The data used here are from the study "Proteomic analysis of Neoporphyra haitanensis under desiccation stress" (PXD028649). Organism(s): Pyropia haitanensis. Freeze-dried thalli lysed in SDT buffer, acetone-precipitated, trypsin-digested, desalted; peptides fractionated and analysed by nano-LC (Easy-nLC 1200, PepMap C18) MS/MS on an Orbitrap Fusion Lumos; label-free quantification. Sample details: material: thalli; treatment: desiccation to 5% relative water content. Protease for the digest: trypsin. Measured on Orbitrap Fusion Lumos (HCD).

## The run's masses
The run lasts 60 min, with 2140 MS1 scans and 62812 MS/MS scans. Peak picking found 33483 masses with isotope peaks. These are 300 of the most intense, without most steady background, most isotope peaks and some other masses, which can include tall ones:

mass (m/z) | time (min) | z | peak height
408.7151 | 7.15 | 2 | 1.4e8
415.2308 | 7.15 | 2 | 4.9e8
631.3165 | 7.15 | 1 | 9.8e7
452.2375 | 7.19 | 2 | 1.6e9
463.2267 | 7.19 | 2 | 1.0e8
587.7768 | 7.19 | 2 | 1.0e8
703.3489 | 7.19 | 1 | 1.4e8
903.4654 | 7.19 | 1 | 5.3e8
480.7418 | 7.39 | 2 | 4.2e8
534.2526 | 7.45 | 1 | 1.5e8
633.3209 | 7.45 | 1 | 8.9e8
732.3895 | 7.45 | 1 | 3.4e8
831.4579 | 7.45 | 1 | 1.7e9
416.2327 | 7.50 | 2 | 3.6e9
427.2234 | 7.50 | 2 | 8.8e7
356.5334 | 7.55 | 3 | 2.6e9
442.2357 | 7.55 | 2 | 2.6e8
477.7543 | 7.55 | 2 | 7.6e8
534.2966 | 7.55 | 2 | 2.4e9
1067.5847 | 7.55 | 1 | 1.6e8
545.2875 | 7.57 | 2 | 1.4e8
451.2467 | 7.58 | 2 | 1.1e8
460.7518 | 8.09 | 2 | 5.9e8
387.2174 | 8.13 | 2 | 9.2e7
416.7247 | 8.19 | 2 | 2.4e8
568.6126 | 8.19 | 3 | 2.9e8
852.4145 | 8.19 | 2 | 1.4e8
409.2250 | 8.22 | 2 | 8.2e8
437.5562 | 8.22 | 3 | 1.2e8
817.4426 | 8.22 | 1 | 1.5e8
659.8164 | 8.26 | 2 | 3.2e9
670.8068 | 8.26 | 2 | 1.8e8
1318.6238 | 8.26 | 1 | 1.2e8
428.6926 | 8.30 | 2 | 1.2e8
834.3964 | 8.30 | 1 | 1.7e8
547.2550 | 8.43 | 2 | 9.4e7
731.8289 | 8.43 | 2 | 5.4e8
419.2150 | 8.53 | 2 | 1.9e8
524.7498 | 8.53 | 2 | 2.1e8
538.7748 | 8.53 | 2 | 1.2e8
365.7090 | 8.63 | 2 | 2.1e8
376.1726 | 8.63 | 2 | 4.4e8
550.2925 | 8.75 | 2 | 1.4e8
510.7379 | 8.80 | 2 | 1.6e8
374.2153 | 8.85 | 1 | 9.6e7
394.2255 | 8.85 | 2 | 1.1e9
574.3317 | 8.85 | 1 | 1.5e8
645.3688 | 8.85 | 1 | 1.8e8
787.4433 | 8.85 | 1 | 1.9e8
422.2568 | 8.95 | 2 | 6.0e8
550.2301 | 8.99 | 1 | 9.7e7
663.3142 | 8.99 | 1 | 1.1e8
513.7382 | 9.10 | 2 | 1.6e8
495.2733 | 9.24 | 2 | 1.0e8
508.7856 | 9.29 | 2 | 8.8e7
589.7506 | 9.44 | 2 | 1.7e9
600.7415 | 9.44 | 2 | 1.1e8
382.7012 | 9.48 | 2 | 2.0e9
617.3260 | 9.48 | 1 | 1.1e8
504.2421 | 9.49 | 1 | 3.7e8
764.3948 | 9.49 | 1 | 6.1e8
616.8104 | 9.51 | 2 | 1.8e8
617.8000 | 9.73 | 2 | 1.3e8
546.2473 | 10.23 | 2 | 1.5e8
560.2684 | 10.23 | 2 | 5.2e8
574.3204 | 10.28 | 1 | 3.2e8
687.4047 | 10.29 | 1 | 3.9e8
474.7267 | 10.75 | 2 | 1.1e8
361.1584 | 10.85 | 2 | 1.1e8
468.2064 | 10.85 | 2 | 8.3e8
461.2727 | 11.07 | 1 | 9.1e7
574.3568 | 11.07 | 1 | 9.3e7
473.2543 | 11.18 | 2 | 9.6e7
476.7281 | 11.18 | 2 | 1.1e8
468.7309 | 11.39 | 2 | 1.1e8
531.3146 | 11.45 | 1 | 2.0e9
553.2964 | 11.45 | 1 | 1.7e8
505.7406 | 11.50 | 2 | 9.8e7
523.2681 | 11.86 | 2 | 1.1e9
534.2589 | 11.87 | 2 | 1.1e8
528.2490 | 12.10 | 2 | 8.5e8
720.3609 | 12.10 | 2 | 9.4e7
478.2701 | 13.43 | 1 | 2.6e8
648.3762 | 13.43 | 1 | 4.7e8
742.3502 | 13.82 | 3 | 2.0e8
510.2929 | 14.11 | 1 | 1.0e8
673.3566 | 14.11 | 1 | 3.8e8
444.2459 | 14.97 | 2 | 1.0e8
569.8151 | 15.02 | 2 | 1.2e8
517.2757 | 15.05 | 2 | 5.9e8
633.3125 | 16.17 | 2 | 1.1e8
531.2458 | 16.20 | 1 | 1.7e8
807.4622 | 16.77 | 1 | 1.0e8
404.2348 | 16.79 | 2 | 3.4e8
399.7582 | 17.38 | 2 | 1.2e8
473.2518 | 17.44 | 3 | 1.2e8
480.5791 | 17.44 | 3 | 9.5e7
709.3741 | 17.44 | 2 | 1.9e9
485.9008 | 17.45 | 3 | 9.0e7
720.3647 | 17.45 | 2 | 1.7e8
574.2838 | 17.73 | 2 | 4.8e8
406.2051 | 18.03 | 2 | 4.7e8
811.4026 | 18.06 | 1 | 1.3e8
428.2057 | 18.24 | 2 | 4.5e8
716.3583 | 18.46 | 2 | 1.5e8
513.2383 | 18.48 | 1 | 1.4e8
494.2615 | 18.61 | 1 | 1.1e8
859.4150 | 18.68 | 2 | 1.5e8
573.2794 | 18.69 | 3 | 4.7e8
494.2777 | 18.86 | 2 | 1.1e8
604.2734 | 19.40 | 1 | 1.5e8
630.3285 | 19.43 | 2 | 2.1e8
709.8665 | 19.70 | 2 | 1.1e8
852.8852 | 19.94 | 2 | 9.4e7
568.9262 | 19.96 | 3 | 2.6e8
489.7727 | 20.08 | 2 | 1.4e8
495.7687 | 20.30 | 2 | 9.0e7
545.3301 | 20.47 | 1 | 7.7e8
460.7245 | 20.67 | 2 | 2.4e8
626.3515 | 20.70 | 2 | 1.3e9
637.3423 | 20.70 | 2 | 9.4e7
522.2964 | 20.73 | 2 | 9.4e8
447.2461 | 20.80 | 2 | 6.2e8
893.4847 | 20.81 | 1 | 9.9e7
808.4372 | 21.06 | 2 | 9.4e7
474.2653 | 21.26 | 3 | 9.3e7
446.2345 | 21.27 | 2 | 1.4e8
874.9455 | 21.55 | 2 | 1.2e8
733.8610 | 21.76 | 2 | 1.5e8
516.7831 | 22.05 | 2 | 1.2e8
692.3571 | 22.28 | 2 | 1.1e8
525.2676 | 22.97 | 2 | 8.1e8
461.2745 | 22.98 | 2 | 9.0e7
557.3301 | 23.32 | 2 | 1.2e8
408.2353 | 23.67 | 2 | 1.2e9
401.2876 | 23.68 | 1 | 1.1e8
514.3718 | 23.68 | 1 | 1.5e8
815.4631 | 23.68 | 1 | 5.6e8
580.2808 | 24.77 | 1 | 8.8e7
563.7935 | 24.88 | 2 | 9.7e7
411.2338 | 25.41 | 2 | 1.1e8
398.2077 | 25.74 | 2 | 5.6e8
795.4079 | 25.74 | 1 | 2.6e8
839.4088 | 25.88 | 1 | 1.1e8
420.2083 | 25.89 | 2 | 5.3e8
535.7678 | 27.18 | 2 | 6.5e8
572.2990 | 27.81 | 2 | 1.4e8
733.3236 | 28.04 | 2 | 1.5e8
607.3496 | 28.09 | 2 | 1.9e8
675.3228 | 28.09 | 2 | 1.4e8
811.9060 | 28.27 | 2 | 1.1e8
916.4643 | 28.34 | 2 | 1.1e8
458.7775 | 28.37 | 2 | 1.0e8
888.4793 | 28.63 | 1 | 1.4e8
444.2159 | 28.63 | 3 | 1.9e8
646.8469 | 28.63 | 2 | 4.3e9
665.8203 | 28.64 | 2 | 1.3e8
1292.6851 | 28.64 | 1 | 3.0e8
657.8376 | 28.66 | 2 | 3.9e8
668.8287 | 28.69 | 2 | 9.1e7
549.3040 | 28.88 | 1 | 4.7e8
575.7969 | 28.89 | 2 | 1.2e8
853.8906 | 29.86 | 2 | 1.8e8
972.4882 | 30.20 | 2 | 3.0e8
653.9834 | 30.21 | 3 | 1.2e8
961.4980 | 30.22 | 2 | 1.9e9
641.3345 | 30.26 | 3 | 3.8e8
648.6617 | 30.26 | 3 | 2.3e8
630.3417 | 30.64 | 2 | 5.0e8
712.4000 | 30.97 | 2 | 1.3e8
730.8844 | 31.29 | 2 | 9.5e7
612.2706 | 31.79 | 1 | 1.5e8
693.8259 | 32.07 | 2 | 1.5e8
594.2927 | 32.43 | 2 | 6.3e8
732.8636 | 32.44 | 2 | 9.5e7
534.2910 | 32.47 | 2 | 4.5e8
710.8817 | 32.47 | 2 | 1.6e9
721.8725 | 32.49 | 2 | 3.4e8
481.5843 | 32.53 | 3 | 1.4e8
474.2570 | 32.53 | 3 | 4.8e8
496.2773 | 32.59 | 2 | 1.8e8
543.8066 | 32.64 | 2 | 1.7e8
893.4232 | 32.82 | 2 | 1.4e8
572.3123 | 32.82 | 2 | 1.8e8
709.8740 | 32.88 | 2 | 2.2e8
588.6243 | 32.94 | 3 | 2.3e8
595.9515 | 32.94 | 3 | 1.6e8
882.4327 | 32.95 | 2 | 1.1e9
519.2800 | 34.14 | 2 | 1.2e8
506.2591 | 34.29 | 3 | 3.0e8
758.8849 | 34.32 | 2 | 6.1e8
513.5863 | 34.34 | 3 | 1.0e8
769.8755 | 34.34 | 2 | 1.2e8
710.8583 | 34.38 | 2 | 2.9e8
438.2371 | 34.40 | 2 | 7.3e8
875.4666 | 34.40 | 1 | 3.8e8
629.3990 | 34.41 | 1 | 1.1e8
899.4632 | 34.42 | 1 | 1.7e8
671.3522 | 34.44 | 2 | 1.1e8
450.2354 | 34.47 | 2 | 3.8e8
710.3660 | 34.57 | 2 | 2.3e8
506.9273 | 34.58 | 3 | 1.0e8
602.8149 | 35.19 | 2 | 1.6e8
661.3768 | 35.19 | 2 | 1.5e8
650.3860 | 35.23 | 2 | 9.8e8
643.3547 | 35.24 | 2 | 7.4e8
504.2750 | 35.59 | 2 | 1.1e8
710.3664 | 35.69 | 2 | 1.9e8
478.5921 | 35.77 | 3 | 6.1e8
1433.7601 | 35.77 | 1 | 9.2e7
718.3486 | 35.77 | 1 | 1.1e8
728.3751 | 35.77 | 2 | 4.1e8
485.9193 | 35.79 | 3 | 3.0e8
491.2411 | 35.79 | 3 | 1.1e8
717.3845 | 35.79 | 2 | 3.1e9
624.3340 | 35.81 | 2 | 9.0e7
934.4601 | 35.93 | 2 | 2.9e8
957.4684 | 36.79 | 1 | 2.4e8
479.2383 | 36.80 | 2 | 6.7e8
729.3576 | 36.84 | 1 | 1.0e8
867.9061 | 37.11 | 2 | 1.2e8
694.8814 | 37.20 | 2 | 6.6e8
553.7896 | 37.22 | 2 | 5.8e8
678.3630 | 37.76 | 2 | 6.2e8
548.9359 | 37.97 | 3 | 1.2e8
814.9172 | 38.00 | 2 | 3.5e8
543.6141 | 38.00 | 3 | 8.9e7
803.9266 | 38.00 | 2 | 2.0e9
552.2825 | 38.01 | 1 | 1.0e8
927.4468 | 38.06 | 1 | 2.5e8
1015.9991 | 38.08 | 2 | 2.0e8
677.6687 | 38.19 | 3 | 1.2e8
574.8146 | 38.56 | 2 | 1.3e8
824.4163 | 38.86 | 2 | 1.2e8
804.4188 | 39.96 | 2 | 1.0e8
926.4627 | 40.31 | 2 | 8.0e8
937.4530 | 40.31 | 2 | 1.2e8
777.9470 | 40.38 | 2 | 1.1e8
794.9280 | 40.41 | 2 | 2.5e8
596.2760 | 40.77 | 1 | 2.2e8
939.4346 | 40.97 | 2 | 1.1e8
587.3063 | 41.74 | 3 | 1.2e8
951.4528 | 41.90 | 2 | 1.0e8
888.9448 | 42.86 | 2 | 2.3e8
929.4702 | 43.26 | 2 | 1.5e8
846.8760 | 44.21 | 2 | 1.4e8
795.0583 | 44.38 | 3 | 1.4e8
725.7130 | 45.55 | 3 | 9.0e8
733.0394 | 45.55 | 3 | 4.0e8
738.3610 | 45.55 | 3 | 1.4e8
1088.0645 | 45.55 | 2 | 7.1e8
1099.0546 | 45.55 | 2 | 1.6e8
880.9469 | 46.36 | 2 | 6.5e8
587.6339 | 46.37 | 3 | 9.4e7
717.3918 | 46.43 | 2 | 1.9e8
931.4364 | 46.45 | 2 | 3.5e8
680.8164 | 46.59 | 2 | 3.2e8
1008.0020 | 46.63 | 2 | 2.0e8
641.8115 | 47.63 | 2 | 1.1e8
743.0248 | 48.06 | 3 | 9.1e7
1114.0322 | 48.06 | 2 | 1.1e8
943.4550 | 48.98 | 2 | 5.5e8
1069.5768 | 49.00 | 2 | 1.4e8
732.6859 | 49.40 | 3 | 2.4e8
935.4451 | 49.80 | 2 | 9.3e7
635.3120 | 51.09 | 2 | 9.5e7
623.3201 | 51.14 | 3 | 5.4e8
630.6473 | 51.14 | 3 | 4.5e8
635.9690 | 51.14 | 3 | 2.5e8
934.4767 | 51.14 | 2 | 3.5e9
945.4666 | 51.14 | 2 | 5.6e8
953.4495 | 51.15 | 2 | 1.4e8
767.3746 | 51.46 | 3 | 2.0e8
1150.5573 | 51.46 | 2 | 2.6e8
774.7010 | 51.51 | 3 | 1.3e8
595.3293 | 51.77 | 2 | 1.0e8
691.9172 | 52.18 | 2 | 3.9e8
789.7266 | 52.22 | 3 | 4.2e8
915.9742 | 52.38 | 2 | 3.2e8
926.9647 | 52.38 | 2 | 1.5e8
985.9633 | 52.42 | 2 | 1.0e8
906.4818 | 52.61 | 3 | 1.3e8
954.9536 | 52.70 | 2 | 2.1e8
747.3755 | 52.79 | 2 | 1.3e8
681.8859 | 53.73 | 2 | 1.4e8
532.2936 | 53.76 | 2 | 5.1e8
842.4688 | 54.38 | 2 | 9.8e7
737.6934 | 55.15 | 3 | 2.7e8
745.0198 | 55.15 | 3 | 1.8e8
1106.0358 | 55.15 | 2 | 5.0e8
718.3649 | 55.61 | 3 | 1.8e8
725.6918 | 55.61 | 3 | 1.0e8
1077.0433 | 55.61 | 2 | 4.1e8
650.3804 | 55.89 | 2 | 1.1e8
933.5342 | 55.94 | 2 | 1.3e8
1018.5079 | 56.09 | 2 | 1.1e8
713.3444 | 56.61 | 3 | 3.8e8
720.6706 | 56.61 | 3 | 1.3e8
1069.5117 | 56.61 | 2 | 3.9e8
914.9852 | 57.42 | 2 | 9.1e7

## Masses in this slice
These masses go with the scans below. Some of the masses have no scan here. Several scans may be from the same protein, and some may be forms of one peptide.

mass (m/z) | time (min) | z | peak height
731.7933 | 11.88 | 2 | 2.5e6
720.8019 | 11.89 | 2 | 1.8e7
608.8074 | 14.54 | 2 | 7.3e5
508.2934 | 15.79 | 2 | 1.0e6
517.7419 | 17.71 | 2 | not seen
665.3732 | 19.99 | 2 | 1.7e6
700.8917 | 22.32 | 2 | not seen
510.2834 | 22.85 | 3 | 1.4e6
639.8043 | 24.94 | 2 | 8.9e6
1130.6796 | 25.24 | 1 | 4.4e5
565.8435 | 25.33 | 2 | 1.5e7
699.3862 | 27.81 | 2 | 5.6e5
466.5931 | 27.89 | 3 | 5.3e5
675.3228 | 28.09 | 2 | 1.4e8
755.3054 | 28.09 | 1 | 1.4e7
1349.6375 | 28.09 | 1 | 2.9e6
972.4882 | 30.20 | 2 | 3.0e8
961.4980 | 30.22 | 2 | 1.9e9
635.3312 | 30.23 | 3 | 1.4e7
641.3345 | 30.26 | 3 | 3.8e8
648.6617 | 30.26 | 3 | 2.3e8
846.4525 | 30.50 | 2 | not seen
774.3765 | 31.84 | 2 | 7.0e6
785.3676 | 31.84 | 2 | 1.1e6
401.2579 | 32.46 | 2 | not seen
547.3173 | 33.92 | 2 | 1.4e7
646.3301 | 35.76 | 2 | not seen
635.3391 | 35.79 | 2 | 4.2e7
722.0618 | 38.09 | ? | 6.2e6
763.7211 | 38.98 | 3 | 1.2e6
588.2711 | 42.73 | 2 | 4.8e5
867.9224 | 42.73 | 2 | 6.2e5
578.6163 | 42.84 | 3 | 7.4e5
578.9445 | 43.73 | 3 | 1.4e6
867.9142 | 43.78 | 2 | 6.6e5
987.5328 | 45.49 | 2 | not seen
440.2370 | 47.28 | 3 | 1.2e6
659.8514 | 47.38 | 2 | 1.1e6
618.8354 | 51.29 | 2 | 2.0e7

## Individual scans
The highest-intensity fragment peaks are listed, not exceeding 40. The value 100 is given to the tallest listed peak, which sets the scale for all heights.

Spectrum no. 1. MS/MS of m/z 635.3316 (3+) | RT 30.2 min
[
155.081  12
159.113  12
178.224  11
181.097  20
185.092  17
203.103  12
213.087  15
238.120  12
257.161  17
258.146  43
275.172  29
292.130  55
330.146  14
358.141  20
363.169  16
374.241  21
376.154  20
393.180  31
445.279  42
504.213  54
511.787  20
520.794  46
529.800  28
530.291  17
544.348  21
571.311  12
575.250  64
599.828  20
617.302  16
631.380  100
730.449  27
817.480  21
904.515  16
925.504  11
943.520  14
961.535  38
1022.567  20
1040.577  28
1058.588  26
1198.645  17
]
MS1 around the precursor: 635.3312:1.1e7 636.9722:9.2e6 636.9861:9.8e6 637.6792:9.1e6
Best match: ETYQALGT(-h2o)PGSSVSVAVQK
Estimated probability: 70%
Source protein: C-phycocyanin beta chain (cpcB, Q1XDB0, Pyropia yezoensis), if the peptide is right
Ions assigned: int. PG = 155.081 | int. T(-h2o)P = 181.097 | a2 = 203.103 | b2-H2O = 213.087 | int. GT(-h2o)P = 238.120 | y2-H2O = 257.161 | y2-NH3 = 258.146 | y2 = 275.172 | int. YQ = 292.130 | int. YQA = 363.169 | y3 = 374.241 | b3-H2O = 376.154 | int. TYQ = 393.180 | y4 = 445.279 | b4-H2O = 504.213 | y11-H2O++ = 520.794 | y11++ = 529.800 | y5 = 544.348 | y12++ = 571.311 | b5-H2O = 575.250 | y13++ = 599.828 | y6 = 631.380 | y7 = 730.449 | y8 = 817.480 | y9 = 904.515 | y10-H2O = 943.520 | y10 = 961.535 | y11-H2O = 1040.577 | y11 = 1058.588 | y13 = 1198.645

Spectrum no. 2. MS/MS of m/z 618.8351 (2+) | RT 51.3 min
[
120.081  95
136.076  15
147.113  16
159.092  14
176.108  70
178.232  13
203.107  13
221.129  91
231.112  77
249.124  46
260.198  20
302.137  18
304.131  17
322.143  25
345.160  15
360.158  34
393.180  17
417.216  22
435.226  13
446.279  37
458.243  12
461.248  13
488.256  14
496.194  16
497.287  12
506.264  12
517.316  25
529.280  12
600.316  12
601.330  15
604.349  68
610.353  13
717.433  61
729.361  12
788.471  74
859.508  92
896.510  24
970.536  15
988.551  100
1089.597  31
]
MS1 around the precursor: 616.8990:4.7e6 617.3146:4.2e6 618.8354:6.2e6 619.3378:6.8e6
Best match: FTEAALSAWIK
Estimated probability: 99%
Source protein: Uncharacterized protein (I4F81_003466, A0ACC3BSA1, Pyropia yezoensis)
Ions assigned: immonium F = 120.081 | y1 = 147.113 | immonium W = 159.092 | a2 = 221.129 | b2-H2O = 231.112 | b2 = 249.124 | y2 = 260.198 | int. TEA = 302.137 | int. SAW = 345.160 | b3-H2O = 360.158 | y3 = 446.279 | int. LSAW = 458.243 | y4 = 517.316 | y5 = 604.349 | y6 = 717.433 | y7 = 788.471 | y8 = 859.508 | y9-H2O = 970.536 | y9 = 988.551 | y10 = 1089.597

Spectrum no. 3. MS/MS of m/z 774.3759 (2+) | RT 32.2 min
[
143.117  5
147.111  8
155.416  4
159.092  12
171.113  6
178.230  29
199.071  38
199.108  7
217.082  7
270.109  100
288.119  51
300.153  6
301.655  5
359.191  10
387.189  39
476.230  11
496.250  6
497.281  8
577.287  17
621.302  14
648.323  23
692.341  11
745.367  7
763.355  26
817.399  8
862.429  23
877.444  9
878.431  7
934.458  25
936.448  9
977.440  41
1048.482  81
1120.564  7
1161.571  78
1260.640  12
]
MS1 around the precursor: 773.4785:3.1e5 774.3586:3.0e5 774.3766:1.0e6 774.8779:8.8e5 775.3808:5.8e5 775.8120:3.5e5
Best match: DTAVLADVDATAEEK
Estimated probability: 99%
Source protein: Uncharacterized protein (I4F81_003466, A0ACC3BSA1, Pyropia yezoensis)
Ions assigned: int. AV-CO = 143.117 | y1 = 147.111 | int. AV = 171.113 | b2-H2O = 199.071 | b2 = 217.082 | b3-H2O = 270.109 | b3 = 288.119 | b4 = 387.189 | y4 = 476.230 | y5 = 577.287 | y6 = 648.323 | y7 = 763.355 | y8 = 862.429 | y9 = 977.440 | y10 = 1048.482 | y11 = 1161.571 | y12 = 1260.640

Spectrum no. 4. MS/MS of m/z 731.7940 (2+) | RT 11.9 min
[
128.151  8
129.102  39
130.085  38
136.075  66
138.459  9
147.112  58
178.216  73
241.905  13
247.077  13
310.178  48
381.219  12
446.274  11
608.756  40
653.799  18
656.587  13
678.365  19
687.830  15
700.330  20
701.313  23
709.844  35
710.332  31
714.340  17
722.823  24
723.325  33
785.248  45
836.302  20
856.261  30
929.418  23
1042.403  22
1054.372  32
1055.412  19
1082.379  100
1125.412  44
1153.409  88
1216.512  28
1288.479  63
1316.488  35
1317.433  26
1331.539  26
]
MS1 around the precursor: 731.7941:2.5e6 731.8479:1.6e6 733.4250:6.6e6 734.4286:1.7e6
Best match: MDGTENDAPEAYK with a sodium ion in place of a proton (+21.982 Da) (unlocalised)
Estimated probability: 90%
Source protein: Uncharacterized protein (I4F81_003466, A0ACC3BSA1, Pyropia yezoensis)
Ions assigned: y1-H2O = 129.102 | y1-NH3 = 130.085 | immonium Y = 136.075 | y1 = 147.112 | b2 = 247.077 | y2 = 310.178 | y3 = 381.219 | y11++ = 608.756 | b7 = 785.248 | b8 = 856.261 | b10 = 1082.379 | a11 = 1125.412 | b11 = 1153.409 | y11 = 1216.512 | a12 = 1288.479 | b12 = 1316.488 | y12 = 1331.539

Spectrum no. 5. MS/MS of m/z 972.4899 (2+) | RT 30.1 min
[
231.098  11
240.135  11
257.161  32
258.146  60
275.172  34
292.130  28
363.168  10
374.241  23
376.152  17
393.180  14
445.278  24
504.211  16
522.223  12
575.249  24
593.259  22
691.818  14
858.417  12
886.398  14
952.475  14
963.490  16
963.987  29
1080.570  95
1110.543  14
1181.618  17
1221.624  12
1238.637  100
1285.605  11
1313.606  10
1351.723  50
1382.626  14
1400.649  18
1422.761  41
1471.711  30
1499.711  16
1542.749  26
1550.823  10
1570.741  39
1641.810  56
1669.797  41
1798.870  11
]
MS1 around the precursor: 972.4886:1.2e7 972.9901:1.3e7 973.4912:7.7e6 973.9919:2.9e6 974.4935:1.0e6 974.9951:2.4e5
Best match: no peptide assigned

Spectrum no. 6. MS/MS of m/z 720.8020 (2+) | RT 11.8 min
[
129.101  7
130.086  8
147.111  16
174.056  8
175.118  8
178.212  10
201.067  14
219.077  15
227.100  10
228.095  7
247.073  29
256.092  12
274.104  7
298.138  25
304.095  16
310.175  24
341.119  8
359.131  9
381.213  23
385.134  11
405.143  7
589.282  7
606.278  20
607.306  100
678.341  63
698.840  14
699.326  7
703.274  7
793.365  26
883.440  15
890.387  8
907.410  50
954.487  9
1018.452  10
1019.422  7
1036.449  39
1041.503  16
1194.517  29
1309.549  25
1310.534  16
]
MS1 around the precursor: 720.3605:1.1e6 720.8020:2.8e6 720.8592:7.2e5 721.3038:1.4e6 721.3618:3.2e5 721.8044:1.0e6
Against scan 4, this peptide measures about 21.98 Da lighter. Shared peaks include scan 4's b2, y1, y2 and y3. Shifted by that mass: that scan's y11 to 1194.517, y12 to 1309.549.
Best match: MDGTENDAPEAYK
Estimated probability: 99%
Source protein: Uncharacterized protein (I4F81_003466, A0ACC3BSA1, Pyropia yezoensis)
Ions assigned: y1-H2O = 129.101 | y1-NH3 = 130.086 | y1 = 147.111 | a2 = 219.077 | int. PE = 227.100 | b2 = 247.073 | int. DGT-H2O = 256.092 | int. DGT = 274.104 | int. APE = 298.138 | b3 = 304.095 | y2 = 310.175 | y3 = 381.213 | b4 = 405.143 | y5 = 607.306 | y6 = 678.341 | y7 = 793.365 | y8-NH3 = 890.387 | y8 = 907.410 | y9-H2O = 1018.452 | y9-NH3 = 1019.422 | y9 = 1036.449 | y11 = 1194.517 | y12 = 1309.549

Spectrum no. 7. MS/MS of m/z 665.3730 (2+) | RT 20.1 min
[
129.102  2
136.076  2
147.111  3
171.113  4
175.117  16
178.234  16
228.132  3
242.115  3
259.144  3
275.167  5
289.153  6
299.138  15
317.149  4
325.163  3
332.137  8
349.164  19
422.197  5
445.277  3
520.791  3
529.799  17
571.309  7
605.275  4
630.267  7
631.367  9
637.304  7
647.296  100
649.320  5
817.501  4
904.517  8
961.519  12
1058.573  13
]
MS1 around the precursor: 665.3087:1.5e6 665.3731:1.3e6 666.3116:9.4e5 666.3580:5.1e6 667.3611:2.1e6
Best match: LGTPGSSVSVAVQK
Estimated probability: 99%
Source protein: C-phycocyanin beta chain (cpcB, Q1XDB0, Pyropia yezoensis)
Ions assigned: y1-H2O = 129.102 | y1 = 147.111 | b2 = 171.113 | y2 = 275.167 | y4 = 445.277 | y11-H2O++ = 520.791 | y11++ = 529.799 | y12-H2O++ = 571.309 | y6 = 631.367 | y9 = 904.517 | y10 = 961.519 | y11 = 1058.573

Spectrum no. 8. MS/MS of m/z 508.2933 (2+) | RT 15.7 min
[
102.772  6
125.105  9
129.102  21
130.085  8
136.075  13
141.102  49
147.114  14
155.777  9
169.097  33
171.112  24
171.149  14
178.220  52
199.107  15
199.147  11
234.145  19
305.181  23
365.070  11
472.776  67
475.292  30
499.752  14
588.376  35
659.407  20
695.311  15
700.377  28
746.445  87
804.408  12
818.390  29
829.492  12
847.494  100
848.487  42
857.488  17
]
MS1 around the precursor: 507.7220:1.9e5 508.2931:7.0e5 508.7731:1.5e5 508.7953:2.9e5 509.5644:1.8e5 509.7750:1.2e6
Best match: APTSALAVASK
Estimated probability: 99%
Source protein: Uncharacterized protein (I4F81_012604, A0ACC3CIZ3, Pyropia yezoensis)
Ions assigned: y1-H2O = 129.102 | y1-NH3 = 130.085 | a2 = 141.102 | y1 = 147.114 | b2 = 169.097 | int. AV = 171.112 | int. PT = 199.107 | y2 = 234.145 | y3 = 305.181 | y10++ = 472.776 | y5 = 475.292 | y6 = 588.376 | y7 = 659.407 | y8 = 746.445 | y9-H2O = 829.492 | y9 = 847.494

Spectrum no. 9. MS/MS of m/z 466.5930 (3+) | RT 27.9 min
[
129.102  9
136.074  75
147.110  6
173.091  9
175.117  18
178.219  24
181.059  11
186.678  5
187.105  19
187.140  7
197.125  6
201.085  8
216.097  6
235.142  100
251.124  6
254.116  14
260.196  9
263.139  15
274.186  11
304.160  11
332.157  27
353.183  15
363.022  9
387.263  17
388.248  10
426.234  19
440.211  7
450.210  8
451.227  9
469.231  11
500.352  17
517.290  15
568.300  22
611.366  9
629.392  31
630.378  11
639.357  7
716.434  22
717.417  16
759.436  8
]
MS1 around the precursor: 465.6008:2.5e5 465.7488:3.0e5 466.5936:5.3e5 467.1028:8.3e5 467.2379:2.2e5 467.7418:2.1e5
Best match: KEGPGVAELEAVAK
Estimated probability: 90%
Source protein: Uncharacterized protein (I4F81_003466, A0ACC3BSA1, Pyropia yezoensis)
Ions assigned: y1-H2O = 129.102 | y1 = 147.110 | y4 = 388.248 | b5-H2O = 451.227 | b5 = 469.231 | y5 = 517.290 | b6 = 568.300 | y6 = 630.378

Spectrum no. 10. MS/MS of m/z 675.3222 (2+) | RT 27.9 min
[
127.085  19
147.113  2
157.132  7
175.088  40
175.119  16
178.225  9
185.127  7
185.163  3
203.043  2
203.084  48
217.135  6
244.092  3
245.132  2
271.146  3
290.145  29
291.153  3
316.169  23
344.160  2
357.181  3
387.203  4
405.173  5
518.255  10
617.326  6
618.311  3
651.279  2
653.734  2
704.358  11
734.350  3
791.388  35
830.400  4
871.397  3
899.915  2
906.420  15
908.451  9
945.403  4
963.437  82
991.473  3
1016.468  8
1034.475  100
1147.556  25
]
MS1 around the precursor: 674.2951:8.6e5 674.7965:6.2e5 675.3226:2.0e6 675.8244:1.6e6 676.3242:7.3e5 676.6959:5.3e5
Best match: AMIAGDSSVLDDR
Estimated probability: 99%
Source protein: C-phycocyanin beta chain (cpcB, Q1XDB0, Pyropia yezoensis)
Ions assigned: int. IA-CO = 157.132 | a2 = 175.088 | y1 = 175.119 | int. IA = 185.127 | b2 = 203.084 | int. MI-CO = 217.135 | int. AGD = 244.092 | int. MI = 245.132 | y2 = 290.145 | b3 = 316.169 | b4 = 387.203 | y3 = 405.173 | y4 = 518.255 | y5 = 617.326 | y6 = 704.358 | y7 = 791.388 | y8 = 906.420 | y9 = 963.437 | y10-H2O = 1016.468 | y10 = 1034.475 | y11 = 1147.556

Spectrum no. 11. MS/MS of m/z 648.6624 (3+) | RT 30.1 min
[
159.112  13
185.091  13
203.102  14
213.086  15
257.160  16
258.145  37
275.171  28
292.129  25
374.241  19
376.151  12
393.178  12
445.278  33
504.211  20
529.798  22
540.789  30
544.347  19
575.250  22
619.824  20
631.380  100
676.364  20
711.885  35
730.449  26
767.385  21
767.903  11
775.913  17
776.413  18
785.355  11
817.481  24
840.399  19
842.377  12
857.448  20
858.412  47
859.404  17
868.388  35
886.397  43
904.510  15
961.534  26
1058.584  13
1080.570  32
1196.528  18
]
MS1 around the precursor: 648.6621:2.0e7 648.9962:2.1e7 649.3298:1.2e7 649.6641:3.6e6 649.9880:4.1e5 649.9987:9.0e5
Best match: no confident match

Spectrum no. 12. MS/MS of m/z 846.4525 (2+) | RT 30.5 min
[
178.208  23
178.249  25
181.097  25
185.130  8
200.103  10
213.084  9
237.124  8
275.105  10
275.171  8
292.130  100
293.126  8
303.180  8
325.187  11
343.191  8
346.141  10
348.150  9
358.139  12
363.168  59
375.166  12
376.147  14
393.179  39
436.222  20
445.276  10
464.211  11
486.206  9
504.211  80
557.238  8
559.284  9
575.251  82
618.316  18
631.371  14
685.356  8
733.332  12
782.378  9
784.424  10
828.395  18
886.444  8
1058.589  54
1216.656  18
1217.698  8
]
Compared with scan 7, the neutral mass is about 362.16 Da heavier. Recurring here: scan 7's y2, y4, y6 and y11.
Best match: YQALGTPGSSVSVAVQK
Estimated probability: 90%
Source protein: C-phycocyanin beta chain (cpcB, Q1XDB0, Pyropia yezoensis)
Ions assigned: b2-NH3 = 275.105 | y2 = 275.171 | b2 = 292.130 | b3-NH3 = 346.141 | b3 = 363.168 | y4 = 445.276 | y6 = 631.371 | y11 = 1058.589 | y13 = 1216.656

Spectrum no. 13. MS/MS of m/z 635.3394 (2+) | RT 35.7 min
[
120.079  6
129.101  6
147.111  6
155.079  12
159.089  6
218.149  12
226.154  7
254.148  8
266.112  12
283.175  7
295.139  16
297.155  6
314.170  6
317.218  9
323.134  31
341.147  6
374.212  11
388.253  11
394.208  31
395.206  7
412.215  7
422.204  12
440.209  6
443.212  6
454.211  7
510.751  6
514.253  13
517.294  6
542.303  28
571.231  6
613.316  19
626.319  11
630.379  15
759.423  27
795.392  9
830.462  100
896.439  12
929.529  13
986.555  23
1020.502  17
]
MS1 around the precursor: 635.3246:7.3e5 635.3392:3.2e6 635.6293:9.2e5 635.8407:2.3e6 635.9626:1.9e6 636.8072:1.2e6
Against scan 9, this peptide measures about 128.09 Da lighter. Recurring here: scan 9's y1, y4, y5 and y6. Moved by the same mass: scan 9's b5 to 341.147 (b4 here), b6 to 440.209 (b5 here).
Best match: EGPGVAELEAVAK
Estimated probability: 99%
Source protein: Uncharacterized protein (I4F81_003466, A0ACC3BSA1, Pyropia yezoensis)
Ions assigned: y1-H2O = 129.101 | y1 = 147.111 | int. GP = 155.079 | y2 = 218.149 | int. PGV = 254.148 | b3-H2O = 266.112 | int. AEL = 314.170 | y3 = 317.218 | b4-H2O = 323.134 | b4 = 341.147 | y4 = 388.253 | a5 = 412.215 | b5-H2O = 422.204 | b5 = 440.209 | int. AELE = 443.212 | y5 = 517.294 | y11++ = 542.303 | y6 = 630.379 | y7 = 759.423 | y8 = 830.462 | y9 = 929.529 | y10 = 986.555

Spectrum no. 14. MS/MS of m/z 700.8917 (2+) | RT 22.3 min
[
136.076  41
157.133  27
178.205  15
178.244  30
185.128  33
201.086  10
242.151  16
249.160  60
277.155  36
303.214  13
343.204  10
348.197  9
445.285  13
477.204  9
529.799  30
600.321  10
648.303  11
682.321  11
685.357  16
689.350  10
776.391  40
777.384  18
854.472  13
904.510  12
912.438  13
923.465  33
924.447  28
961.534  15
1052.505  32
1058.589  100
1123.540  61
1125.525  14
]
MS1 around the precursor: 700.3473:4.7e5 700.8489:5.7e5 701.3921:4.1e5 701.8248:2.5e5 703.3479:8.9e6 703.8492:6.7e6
Against scan 7, this peptide measures about 71.04 Da heavier. Shared peaks include that scan's y4, y9, y10, y11 and y11++. Moved by the same mass: scan 7's b2 to 242.151 (b3 here).
Best match: ALGTPGSSVSVAVQK
Estimated probability: 90%
Source protein: C-phycocyanin beta chain (cpcB, Q1XDB0, Pyropia yezoensis)
Ions assigned: a2 = 157.133 | b2 = 185.128 | b3 = 242.151 | b4 = 343.204 | y4 = 445.285 | y11++ = 529.799 | y13-NH3++ = 600.321 | y9 = 904.510 | y10 = 961.534 | y11 = 1058.589

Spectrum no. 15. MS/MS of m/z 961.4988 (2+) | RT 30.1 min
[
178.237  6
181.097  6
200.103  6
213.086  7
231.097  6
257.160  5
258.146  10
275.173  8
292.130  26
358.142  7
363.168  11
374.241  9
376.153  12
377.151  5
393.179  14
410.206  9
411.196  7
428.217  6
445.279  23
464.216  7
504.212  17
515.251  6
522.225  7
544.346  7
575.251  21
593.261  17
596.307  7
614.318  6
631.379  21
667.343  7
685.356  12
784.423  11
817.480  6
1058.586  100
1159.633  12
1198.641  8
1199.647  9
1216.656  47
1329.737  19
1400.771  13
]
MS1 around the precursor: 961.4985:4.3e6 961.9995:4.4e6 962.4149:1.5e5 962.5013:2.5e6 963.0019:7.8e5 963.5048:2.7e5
Relative to scan 12, the neutral mass is about 230.09 Da heavier. Recurring here: scan 12's y2, y4, y6, y11 and y13. Shifted by that mass: that scan's b2 to 522.225 (b4 here), b3 to 593.261 (b5 here).
Best match: ETYQALGTPGSSVSVAVQK
Estimated probability: 99%
Source protein: C-phycocyanin beta chain (cpcB, Q1XDB0, Pyropia yezoensis)
Ions assigned: int. QA = 200.103 | b2-H2O = 213.086 | b2 = 231.097 | y2-H2O = 257.160 | y2-NH3 = 258.146 | y2 = 275.173 | int. YQ = 292.130 | int. YQA = 363.168 | y3 = 374.241 | b3-H2O = 376.153 | int. TYQ = 393.179 | int. PGSSV = 428.217 | y4 = 445.279 | int. TYQA = 464.216 | b4-H2O = 504.212 | int. PGSSVS = 515.251 | b4 = 522.225 | y5 = 544.346 | b5-H2O = 575.251 | b5 = 593.261 | y6 = 631.379 | y8 = 817.480 | y11 = 1058.586 | y12 = 1159.633 | y13-H2O = 1198.641 | y13-H2O isotope = 1199.647 | y13 = 1216.656 | y14 = 1329.737 | y15 = 1400.771

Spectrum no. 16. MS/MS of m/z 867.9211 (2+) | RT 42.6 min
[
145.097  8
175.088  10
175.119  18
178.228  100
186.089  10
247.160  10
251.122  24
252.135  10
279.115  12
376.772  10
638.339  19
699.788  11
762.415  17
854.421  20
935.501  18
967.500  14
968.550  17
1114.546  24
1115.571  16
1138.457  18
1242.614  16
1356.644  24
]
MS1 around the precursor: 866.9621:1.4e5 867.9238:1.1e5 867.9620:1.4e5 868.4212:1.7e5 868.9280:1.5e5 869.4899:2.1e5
Best match: MFVNGAFLTDYKGDR via the M+1 peak
Estimated probability: 90%
Source protein: Uncharacterized protein (I4F81_003466, A0ACC3BSA1, Pyropia yezoensis)
Ions assigned: y1 = 175.119 | a2 = 251.122 | b2 = 279.115 | y8 = 967.500 | y9 = 1114.546 | y11 = 1242.614 | y12 = 1356.644

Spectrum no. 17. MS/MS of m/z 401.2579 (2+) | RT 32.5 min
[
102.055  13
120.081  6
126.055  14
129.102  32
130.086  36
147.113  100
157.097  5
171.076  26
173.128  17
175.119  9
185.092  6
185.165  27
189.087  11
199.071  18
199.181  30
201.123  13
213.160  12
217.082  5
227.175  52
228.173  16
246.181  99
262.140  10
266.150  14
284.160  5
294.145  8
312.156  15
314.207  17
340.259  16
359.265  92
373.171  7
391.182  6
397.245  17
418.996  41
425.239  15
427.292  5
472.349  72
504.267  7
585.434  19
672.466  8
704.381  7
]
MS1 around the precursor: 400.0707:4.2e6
Best match: ESLLLVK
Estimated probability: 99%
Source protein: Uncharacterized protein (I4F81_003466, A0ACC3BSA1, Pyropia yezoensis)
Ions assigned: a1 = 102.055 | y1-H2O = 129.102 | y1-NH3 = 130.086 | y1 = 147.113 | int. SL-CO = 173.128 | int. LV-CO = 185.165 | a2 = 189.087 | b2-H2O = 199.071 | int. LL-CO = 199.181 | int. SL = 201.123 | int. LV = 213.160 | b2 = 217.082 | int. LL = 227.175 | y2 = 246.181 | b3-H2O = 312.156 | int. SLL = 314.207 | int. LLL = 340.259 | y3 = 359.265 | b4-H2O = 425.239 | int. SLLL = 427.292 | y4 = 472.349 | y5 = 585.434 | y6 = 672.466

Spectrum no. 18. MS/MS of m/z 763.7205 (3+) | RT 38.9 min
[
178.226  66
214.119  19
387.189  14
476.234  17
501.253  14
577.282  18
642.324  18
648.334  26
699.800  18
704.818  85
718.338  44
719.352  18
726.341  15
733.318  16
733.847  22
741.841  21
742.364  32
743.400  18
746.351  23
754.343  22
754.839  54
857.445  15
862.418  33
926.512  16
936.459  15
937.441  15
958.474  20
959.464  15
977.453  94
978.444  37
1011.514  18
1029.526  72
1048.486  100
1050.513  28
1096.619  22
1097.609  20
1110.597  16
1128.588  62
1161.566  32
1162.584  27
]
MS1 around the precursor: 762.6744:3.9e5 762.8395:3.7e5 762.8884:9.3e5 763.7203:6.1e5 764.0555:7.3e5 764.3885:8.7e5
Compared with scan 3, this peptide measures about 741.40 Da heavier. Recurring here: that scan's y4, y5, y8, y9, y10 and y11. Moved by the same mass: scan 3's b2 to 958.474 (b10 here), b3 to 1029.526 (b11 here), b4 to 1128.588 (b12 here).
Best match: AAAATDLKDTAVLADVDATAEEK
Estimated probability: 90%
Source protein: Uncharacterized protein (I4F81_003466, A0ACC3BSA1, Pyropia yezoensis)
Ions assigned: b3 = 214.119 | y3-H2O = 387.189 | y4 = 476.234 | y5 = 577.282 | b14-NH3++ = 648.334 | b9 = 857.445 | y8 = 862.418 | b10 = 958.474 | y9 = 977.453 | b11-H2O = 1011.514 | b11 = 1029.526 | y10 = 1048.486 | b12-H2O = 1110.597 | b12 = 1128.588 | y11 = 1161.566

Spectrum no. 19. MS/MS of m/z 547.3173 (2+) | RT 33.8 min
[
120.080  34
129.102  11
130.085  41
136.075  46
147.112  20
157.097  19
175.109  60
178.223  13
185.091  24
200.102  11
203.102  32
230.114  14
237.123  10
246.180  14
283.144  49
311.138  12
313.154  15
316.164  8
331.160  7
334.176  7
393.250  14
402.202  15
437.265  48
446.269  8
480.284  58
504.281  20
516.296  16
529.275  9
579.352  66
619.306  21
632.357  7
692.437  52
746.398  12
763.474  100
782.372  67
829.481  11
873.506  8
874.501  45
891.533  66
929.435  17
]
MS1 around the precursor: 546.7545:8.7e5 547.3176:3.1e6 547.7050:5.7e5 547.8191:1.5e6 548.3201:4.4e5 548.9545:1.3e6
Best match: TTQAIVSFVK
Estimated probability: 99%
Source protein: Uncharacterized protein (I4F81_003466, A0ACC3BSA1, Pyropia yezoensis)
Ions assigned: immonium F = 120.080 | y1-H2O = 129.102 | y1-NH3 = 130.085 | y1 = 147.112 | a2 = 175.109 | b2-H2O = 185.091 | int. QA = 200.102 | b2 = 203.102 | int. TQ = 230.114 | y2 = 246.180 | b3-H2O = 313.154 | int. VSF-H2O = 316.164 | b3 = 331.160 | int. VSF = 334.176 | y3 = 393.250 | b4 = 402.202 | y8-H2O++ = 437.265 | y8++ = 446.269 | y4 = 480.284 | y5 = 579.352 | y6 = 692.437 | y7 = 763.474 | y8-NH3 = 874.501 | y8 = 891.533

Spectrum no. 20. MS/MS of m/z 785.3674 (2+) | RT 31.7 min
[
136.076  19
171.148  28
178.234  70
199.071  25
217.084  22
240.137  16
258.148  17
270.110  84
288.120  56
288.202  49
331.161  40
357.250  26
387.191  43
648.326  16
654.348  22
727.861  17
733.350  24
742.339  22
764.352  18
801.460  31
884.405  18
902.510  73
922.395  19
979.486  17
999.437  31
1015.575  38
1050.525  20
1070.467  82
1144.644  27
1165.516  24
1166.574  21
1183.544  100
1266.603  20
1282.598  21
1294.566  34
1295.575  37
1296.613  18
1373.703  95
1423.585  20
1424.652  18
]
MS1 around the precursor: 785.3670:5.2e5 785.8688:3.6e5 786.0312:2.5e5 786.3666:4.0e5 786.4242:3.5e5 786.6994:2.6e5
Relative to scan 3, the neutral mass is about 21.98 Da heavier. The peaks in common include scan 3's b2, b3, b4 and y6. Moved by the same mass: scan 3's y8 to 884.405, y9 to 999.437, y10 to 1070.467, y11 to 1183.544, y12 to 1282.598.
Best match: DTAVLADVDATAEEK with a sodium ion in place of a proton (+21.982 Da); the site is not settled
Estimated probability: 90%
Source protein: Uncharacterized protein (I4F81_003466, A0ACC3BSA1, Pyropia yezoensis)
Ions assigned: b2-H2O = 199.071 | b2 = 217.084 | y2-H2O = 258.148 | b3-H2O = 270.110 | b3 = 288.120 | b4 = 387.191 | y6 = 648.326 | y14++ = 727.861 | y8 = 884.405 | b9 = 922.395 | y9 = 999.437 | y10 = 1070.467 | b12 = 1165.516 | y11 = 1183.544 | y12 = 1282.598 | b13 = 1294.566 | b13 isotope = 1295.575

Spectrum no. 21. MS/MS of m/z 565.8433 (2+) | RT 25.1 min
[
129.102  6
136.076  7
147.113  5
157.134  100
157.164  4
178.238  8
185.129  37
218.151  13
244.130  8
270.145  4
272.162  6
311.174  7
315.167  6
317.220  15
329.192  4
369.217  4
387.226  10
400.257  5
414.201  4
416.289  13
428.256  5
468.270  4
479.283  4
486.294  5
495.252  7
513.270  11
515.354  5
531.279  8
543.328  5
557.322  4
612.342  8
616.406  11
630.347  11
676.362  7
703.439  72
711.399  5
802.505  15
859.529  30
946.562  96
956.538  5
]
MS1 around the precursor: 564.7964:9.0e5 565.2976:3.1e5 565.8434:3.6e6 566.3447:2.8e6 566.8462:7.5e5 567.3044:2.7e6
Best match: ALSGVSTVVVAK
Estimated probability: 99%
Source protein: Uncharacterized protein (I4F81_003466, A0ACC3BSA1, Pyropia yezoensis)
Ions assigned: y1-H2O = 129.102 | y1 = 147.113 | a2 = 157.134 | b2 = 185.129 | y2 = 218.151 | int. SGV = 244.130 | b3 = 272.162 | b4-H2O = 311.174 | y3 = 317.220 | int. VSTV = 387.226 | a5 = 400.257 | y4 = 416.289 | b5 = 428.256 | y5 = 515.354 | y6 = 616.406 | y7 = 703.439 | y8 = 802.505 | y9 = 859.529 | y10 = 946.562

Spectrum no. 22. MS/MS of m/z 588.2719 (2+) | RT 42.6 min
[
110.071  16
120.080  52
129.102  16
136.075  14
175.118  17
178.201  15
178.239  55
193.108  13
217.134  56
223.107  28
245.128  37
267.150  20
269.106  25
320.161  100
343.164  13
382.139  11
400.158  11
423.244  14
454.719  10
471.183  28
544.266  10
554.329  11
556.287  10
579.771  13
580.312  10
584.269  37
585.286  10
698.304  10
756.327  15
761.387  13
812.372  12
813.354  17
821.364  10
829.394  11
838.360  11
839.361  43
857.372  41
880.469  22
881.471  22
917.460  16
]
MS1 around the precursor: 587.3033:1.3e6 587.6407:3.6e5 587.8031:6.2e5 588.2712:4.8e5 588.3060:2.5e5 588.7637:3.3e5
Best match: HMMALNGTPFG
Estimated probability: 99%
Source protein: Uncharacterized protein (I4F81_004043, A0ACC3BUS2, Pyropia yezoensis)
Ions assigned: immonium H = 110.071 | immonium F = 120.080 | int. PF-CO = 217.134 | y2 = 223.107 | int. PF = 245.128 | b2 = 269.106 | y3 = 320.161 | b3-H2O = 382.139 | b4 = 471.183 | b5 = 584.269 | b6 = 698.304 | b8-H2O = 838.360 | b8-NH3 = 839.361

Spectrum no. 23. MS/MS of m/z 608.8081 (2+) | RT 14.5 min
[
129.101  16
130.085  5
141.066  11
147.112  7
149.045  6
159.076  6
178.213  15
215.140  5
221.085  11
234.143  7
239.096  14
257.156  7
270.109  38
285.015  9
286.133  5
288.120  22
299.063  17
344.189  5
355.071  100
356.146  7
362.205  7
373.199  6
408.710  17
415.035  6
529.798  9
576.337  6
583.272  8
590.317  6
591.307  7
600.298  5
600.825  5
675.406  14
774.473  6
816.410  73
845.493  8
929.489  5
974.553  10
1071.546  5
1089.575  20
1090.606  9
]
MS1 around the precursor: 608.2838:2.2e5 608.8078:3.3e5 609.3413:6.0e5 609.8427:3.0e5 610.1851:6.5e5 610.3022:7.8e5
Best match: ASEIPEEVQSK
Estimated probability: 99%
Source protein: Uncharacterized protein (I4F81_012604, A0ACC3CIZ3, Pyropia yezoensis)
Ions assigned: y1-H2O = 129.101 | y1-NH3 = 130.085 | b2-H2O = 141.066 | y1 = 147.112 | b2 = 159.076 | y2 = 234.143 | b3-H2O = 270.109 | b3 = 288.120 | y3-H2O = 344.189 | int. PEE = 356.146 | y3 = 362.205 | y7++ = 408.710 | int. PEEVQ = 583.272 | y5 = 590.317 | parent-NH3++ = 600.298 | y7 = 816.410 | y8 = 929.489

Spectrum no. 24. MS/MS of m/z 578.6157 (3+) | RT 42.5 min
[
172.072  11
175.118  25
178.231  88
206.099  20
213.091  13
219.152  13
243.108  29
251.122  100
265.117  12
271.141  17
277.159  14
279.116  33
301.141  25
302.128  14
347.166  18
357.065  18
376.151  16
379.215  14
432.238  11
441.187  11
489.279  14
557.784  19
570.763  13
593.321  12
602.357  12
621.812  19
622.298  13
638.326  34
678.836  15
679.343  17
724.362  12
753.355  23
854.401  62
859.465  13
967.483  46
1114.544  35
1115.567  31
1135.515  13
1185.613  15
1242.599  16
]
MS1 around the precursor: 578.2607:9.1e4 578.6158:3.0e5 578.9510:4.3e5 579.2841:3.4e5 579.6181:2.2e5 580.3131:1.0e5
Best match: MFVNGAFLTDYKGDR
Estimated probability: 99%
Source protein: Uncharacterized protein (I4F81_003466, A0ACC3BSA1, Pyropia yezoensis)
Ions assigned: int. NG = 172.072 | y1 = 175.118 | int. NGA = 243.108 | a2 = 251.122 | int. VNG = 271.141 | b2 = 279.116 | y3 = 347.166 | y9++ = 557.784 | y11++ = 621.812 | y5 = 638.326 | y12++ = 678.836 | y12++ isotope = 679.343 | y6 = 753.355 | y7 = 854.401 | y8 = 967.483 | y9 = 1114.544 | y10 = 1185.613 | y11 = 1242.599

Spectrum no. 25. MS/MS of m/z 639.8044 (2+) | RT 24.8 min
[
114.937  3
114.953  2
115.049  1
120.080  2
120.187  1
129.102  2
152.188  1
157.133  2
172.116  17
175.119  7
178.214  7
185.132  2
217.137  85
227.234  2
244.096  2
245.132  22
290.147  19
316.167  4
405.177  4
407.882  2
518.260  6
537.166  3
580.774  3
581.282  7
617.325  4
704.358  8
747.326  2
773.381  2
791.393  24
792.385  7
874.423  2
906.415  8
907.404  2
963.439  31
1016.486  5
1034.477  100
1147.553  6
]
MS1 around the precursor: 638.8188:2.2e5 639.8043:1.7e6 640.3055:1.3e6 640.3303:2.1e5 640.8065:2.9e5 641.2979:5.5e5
Against scan 10, this peptide measures about 71.04 Da lighter. The peaks in common include scan 10's y4, y5, y6, y7, y8, y9, y10 and y11. Shifted by that mass: that scan's b3 to 245.132 (b2 here), b4 to 316.167 (b3 here).
Best match: MIAGDSSVLDDR
Estimated probability: 99%
Source protein: C-phycocyanin beta chain (cpcB, Q1XDB0, Pyropia yezoensis)
Ions assigned: y1 = 175.119 | a2 = 217.137 | b2 = 245.132 | y2 = 290.147 | b3 = 316.167 | y3 = 405.177 | y4 = 518.260 | y5 = 617.325 | y6 = 704.358 | y7-H2O = 773.381 | y7 = 791.393 | b9 = 874.423 | y8 = 906.415 | y9 = 963.439 | y10 = 1034.477 | y11 = 1147.553

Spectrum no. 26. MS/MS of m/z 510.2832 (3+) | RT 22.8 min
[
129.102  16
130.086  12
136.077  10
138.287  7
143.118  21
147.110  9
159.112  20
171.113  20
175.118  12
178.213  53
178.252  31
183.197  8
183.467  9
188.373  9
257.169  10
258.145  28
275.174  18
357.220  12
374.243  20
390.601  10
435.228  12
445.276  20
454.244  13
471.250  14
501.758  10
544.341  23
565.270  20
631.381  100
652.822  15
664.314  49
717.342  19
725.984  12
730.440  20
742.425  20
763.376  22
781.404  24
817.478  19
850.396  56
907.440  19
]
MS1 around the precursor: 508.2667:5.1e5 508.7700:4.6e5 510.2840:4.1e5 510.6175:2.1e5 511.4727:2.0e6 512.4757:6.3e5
Compared with scan 12, this peptide measures about 163.06 Da lighter. Recurring here: that scan's y2, y4 and y6.
Best match: QALGTPGSSVSVAVQK
Estimated probability: 99%
Source protein: C-phycocyanin beta chain (cpcB, Q1XDB0, Pyropia yezoensis)
Ions assigned: y1-H2O = 129.102 | y1-NH3 = 130.086 | y1 = 147.110 | y2-NH3 = 258.145 | y2 = 275.174 | y3-NH3 = 357.220 | y3 = 374.243 | y4 = 445.276 | b5 = 471.250 | y5 = 544.341 | y6 = 631.381 | y7 = 730.440 | y8 = 817.478

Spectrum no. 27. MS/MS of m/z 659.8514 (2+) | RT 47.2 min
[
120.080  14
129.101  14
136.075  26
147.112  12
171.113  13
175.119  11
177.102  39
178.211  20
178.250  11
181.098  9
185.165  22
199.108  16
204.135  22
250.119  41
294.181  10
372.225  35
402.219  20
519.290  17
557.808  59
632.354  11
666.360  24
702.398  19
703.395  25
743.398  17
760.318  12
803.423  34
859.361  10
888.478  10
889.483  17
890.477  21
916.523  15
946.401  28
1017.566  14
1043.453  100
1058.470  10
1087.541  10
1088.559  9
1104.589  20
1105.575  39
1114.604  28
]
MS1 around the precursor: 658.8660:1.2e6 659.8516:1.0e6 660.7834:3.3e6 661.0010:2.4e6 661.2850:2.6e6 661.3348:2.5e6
Best match: GFPTIHFFPAGK
Estimated probability: 99%
Source protein: Uncharacterized protein (I4F81_003466, A0ACC3BSA1, Pyropia yezoensis)
Ions assigned: immonium F = 120.080 | y1-H2O = 129.101 | y1 = 147.112 | a2 = 177.102 | y2 = 204.135 | y4 = 372.225 | y7++ = 402.219 | y5 = 519.290 | y10++ = 557.808 | y6 = 666.360 | y7 = 803.423 | y9 = 1017.566 | y10 = 1114.604

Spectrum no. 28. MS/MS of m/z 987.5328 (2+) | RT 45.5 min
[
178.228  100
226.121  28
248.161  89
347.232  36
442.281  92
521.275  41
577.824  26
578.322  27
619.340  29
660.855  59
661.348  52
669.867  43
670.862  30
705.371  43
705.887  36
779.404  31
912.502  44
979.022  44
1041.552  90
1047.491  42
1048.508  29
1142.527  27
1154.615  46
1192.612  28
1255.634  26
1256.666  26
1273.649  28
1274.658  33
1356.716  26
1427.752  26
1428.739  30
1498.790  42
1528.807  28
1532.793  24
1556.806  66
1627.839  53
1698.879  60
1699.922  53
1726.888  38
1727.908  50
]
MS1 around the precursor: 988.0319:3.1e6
Best match: no confident match

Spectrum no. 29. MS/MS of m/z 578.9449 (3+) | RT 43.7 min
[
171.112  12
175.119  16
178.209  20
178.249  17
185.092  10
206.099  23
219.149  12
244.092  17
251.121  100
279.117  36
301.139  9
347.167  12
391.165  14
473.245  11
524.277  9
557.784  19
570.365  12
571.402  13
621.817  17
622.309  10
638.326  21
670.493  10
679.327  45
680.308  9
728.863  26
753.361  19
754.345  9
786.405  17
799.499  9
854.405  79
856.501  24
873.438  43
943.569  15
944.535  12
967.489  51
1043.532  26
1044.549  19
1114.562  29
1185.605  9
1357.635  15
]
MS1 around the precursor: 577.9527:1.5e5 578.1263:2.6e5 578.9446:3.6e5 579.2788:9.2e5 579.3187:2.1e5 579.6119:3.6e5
Compared with scan 24, this peptide measures about 0.99 Da heavier. The peaks in common include scan 24's y5, y6, y7, y8, y9, y9++, y10 and y11++. Shifted by that mass, divided by the ion's charge: that scan's y12++ to 679.327.
Best match: MFVN(deam)GAFLTDYKGDR
Estimated probability: 95%
Source protein: Uncharacterized protein (I4F81_003466, A0ACC3BSA1, Pyropia yezoensis)
Ions assigned: y1 = 175.119 | int. N(deam)GA = 244.092 | a2 = 251.121 | b2 = 279.117 | y3 = 347.167 | int. N(deam)GAF = 391.165 | y9++ = 557.784 | y11++ = 621.817 | y5 = 638.326 | y12++ = 679.327 | y13++ = 728.863 | y6 = 753.361 | y7 = 854.405 | y8 = 967.489 | y9 = 1114.562 | y10 = 1185.605 | y12 = 1357.635

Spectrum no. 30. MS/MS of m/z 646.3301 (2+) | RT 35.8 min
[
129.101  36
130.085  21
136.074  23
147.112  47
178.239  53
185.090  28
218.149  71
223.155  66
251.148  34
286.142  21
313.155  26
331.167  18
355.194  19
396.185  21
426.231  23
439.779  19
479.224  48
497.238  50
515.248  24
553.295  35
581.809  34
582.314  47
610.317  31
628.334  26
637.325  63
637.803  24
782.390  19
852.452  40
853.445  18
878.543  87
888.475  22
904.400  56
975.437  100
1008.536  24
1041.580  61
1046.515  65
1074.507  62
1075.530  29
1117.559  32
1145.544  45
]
Against scan 13, this peptide measures about 21.98 Da heavier. Recurring here: that scan's y1 and y2. Shifted by that mass, divided by the ion's charge: scan 13's y8 to 852.452, y10 to 1008.536, y11++ to 553.295.
Best match: EGPGVAELEAVAK and a sodium ion in place of a proton (+21.982 Da), position not fixed by the fragments
Estimated probability: 90%
Source protein: Uncharacterized protein (I4F81_003466, A0ACC3BSA1, Pyropia yezoensis)
Ions assigned: y1-H2O = 129.101 | y1-NH3 = 130.085 | y1 = 147.112 | y2 = 218.149 | y11++ = 553.295 | y12++ = 581.809 | y12++ isotope = 582.314 | parent-H2O++ = 637.325 | y8 = 852.452 | b9 = 904.400 | b10 = 975.437 | y10 = 1008.536 | a11 = 1046.515 | b11 = 1074.507 | b12 = 1145.544

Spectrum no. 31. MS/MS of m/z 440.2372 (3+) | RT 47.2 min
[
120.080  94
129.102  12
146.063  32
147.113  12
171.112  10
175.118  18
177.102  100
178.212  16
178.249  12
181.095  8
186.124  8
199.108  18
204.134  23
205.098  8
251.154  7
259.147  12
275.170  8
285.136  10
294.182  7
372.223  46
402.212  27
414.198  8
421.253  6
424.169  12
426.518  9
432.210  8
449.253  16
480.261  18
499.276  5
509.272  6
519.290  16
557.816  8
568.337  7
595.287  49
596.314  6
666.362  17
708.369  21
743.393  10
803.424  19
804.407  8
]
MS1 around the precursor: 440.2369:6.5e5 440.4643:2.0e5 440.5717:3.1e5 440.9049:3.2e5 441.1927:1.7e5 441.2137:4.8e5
The same neutral mass as scan 27, in a different charge state and at about the same time. Recurring here: scan 27's y1, y2, y4, y5, y6, y7 and y7++.
Best match: GFPTIHFFPAGK
Estimated probability: 99%
Source protein: Uncharacterized protein (I4F81_003466, A0ACC3BSA1, Pyropia yezoensis)
Ions assigned: immonium F = 120.080 | y1-H2O = 129.102 | y1 = 147.113 | int. PT-CO = 171.112 | a2 = 177.102 | int. PT-H2O = 181.095 | y2-H2O = 186.124 | int. PT = 199.108 | y2 = 204.134 | b2 = 205.098 | y3 = 275.170 | int. HF = 285.136 | y4 = 372.223 | y7++ = 402.212 | int. PTIH = 449.253 | y9++ = 509.272 | y5 = 519.290 | int. PTIHF = 596.314 | y6 = 666.362 | y7 = 803.424

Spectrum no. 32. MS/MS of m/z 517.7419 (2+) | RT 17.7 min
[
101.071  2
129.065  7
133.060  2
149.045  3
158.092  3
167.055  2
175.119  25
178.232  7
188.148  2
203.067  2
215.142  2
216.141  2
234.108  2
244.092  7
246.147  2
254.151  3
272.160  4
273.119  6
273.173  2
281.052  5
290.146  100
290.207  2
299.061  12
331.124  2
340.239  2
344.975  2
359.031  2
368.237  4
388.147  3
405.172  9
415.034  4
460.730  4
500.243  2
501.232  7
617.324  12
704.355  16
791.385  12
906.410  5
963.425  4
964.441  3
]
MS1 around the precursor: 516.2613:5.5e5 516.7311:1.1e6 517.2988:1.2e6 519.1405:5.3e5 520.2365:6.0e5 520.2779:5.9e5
Relative to scan 25, this peptide measures about 244.12 Da lighter. Recurring here: that scan's y1, y2, y3, y5, y6, y7, y8 and y9.
Best match: AGDSSVLDDR
Estimated probability: 99%
Source protein: C-phycocyanin beta chain (cpcB, Q1XDB0, Pyropia yezoensis)
Ions assigned: a2 = 101.071 | b2 = 129.065 | y1-NH3 = 158.092 | y1 = 175.119 | int. DS = 203.067 | b3 = 244.092 | y2-NH3 = 273.119 | y2 = 290.146 | b4 = 331.124 | y3-NH3 = 388.147 | y3 = 405.172 | y4-H2O = 500.243 | y4-NH3 = 501.232 | y5 = 617.324 | y6 = 704.355 | y7 = 791.385 | y8 = 906.410 | y9 = 963.425

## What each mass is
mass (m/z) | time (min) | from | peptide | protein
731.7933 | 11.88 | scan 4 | MDGTENDAPEAYK and a sodium ion in place of a proton (+21.982 Da), position not fixed by the fragments | Uncharacterized protein (A0ACC3BSA1)
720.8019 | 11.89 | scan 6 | MDGTENDAPEAYK | Uncharacterized protein (A0ACC3BSA1)
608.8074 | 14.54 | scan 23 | ASEIPEEVQSK | Uncharacterized protein (A0ACC3CIZ3)
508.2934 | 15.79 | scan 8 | APTSALAVASK | Uncharacterized protein (A0ACC3CIZ3)
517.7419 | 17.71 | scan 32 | AGDSSVLDDR | cpcB
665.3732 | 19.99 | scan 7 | LGTPGSSVSVAVQK | cpcB
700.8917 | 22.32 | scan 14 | ALGTPGSSVSVAVQK | cpcB
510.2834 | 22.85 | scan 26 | QALGTPGSSVSVAVQK | cpcB
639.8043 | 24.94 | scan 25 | MIAGDSSVLDDR | cpcB
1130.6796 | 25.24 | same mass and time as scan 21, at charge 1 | ALSGVSTVVVAK | Uncharacterized protein (A0ACC3BSA1)
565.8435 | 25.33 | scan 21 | ALSGVSTVVVAK | Uncharacterized protein (A0ACC3BSA1)
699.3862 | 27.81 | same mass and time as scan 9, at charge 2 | KEGPGVAELEAVAK | Uncharacterized protein (A0ACC3BSA1)
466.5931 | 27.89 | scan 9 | KEGPGVAELEAVAK | Uncharacterized protein (A0ACC3BSA1)
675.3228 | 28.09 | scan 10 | AMIAGDSSVLDDR | cpcB
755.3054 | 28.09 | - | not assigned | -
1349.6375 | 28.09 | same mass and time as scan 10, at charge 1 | AMIAGDSSVLDDR | cpcB
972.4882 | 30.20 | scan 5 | not assigned | -
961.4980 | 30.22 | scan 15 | ETYQALGTPGSSVSVAVQK | cpcB
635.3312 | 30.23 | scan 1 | ETYQALGT(-h2o)PGSSVSVAVQK (uncertain) | cpcB, if the peptide is right
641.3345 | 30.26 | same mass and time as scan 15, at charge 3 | ETYQALGTPGSSVSVAVQK | cpcB
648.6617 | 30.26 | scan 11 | not assigned | -
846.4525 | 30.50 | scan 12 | YQALGTPGSSVSVAVQK | cpcB
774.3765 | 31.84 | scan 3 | DTAVLADVDATAEEK | Uncharacterized protein (A0ACC3BSA1)
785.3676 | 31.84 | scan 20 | DTAVLADVDATAEEK with a sodium ion in place of a proton (+21.982 Da); the site is not settled | Uncharacterized protein (A0ACC3BSA1)
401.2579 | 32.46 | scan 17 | ESLLLVK | Uncharacterized protein (A0ACC3BSA1)
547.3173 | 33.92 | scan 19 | TTQAIVSFVK | Uncharacterized protein (A0ACC3BSA1)
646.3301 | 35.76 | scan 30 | EGPGVAELEAVAK with a sodium ion in place of a proton (+21.982 Da) (unlocalised) | Uncharacterized protein (A0ACC3BSA1)
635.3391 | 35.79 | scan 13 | EGPGVAELEAVAK | Uncharacterized protein (A0ACC3BSA1)
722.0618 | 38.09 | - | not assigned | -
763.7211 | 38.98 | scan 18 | AAAATDLKDTAVLADVDATAEEK | Uncharacterized protein (A0ACC3BSA1)
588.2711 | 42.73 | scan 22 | HMMALNGTPFG | Uncharacterized protein (A0ACC3BUS2)
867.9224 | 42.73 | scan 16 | MFVNGAFLTDYKGDR via the M+1 peak | Uncharacterized protein (A0ACC3BSA1)
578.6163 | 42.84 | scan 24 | MFVNGAFLTDYKGDR | Uncharacterized protein (A0ACC3BSA1)
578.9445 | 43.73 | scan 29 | MFVN(deam)GAFLTDYKGDR | Uncharacterized protein (A0ACC3BSA1)
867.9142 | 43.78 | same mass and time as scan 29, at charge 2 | MFVN(deam)GAFLTDYKGDR | Uncharacterized protein (A0ACC3BSA1)
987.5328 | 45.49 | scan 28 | not assigned | -
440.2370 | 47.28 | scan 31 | GFPTIHFFPAGK | Uncharacterized protein (A0ACC3BSA1)
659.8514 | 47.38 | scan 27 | GFPTIHFFPAGK | Uncharacterized protein (A0ACC3BSA1)
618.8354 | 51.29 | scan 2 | FTEAALSAWIK | Uncharacterized protein (A0ACC3BSA1)

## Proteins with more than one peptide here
- Scans 2, 3, 4, 6, 9, 13, 16, 17, 18, 19, 20, 21, 24, 27, 29, 30 and 31: 11 peptides of Uncharacterized protein (I4F81_003466, A0ACC3BSA1, Pyropia yezoensis). These scans cover residues 672-678, 695-717, 732-756, 901-914, 970-980, 1048-1072 and 1075-1086 of its 1176 residues.
- Scans 7, 10, 12, 14, 15, 25, 26 and 32: 8 peptides of C-phycocyanin beta chain (cpcB, Q1XDB0, Pyropia yezoensis). These scans cover residues 96-108 and 115-133 of its 172 residues. Scan 1 may belong here too.
- Scans 8 and 23: 2 peptides of Uncharacterized protein (I4F81_012604, A0ACC3CIZ3, Pyropia yezoensis). These scans cover residues 81-91 and 118-128 of its 190 residues.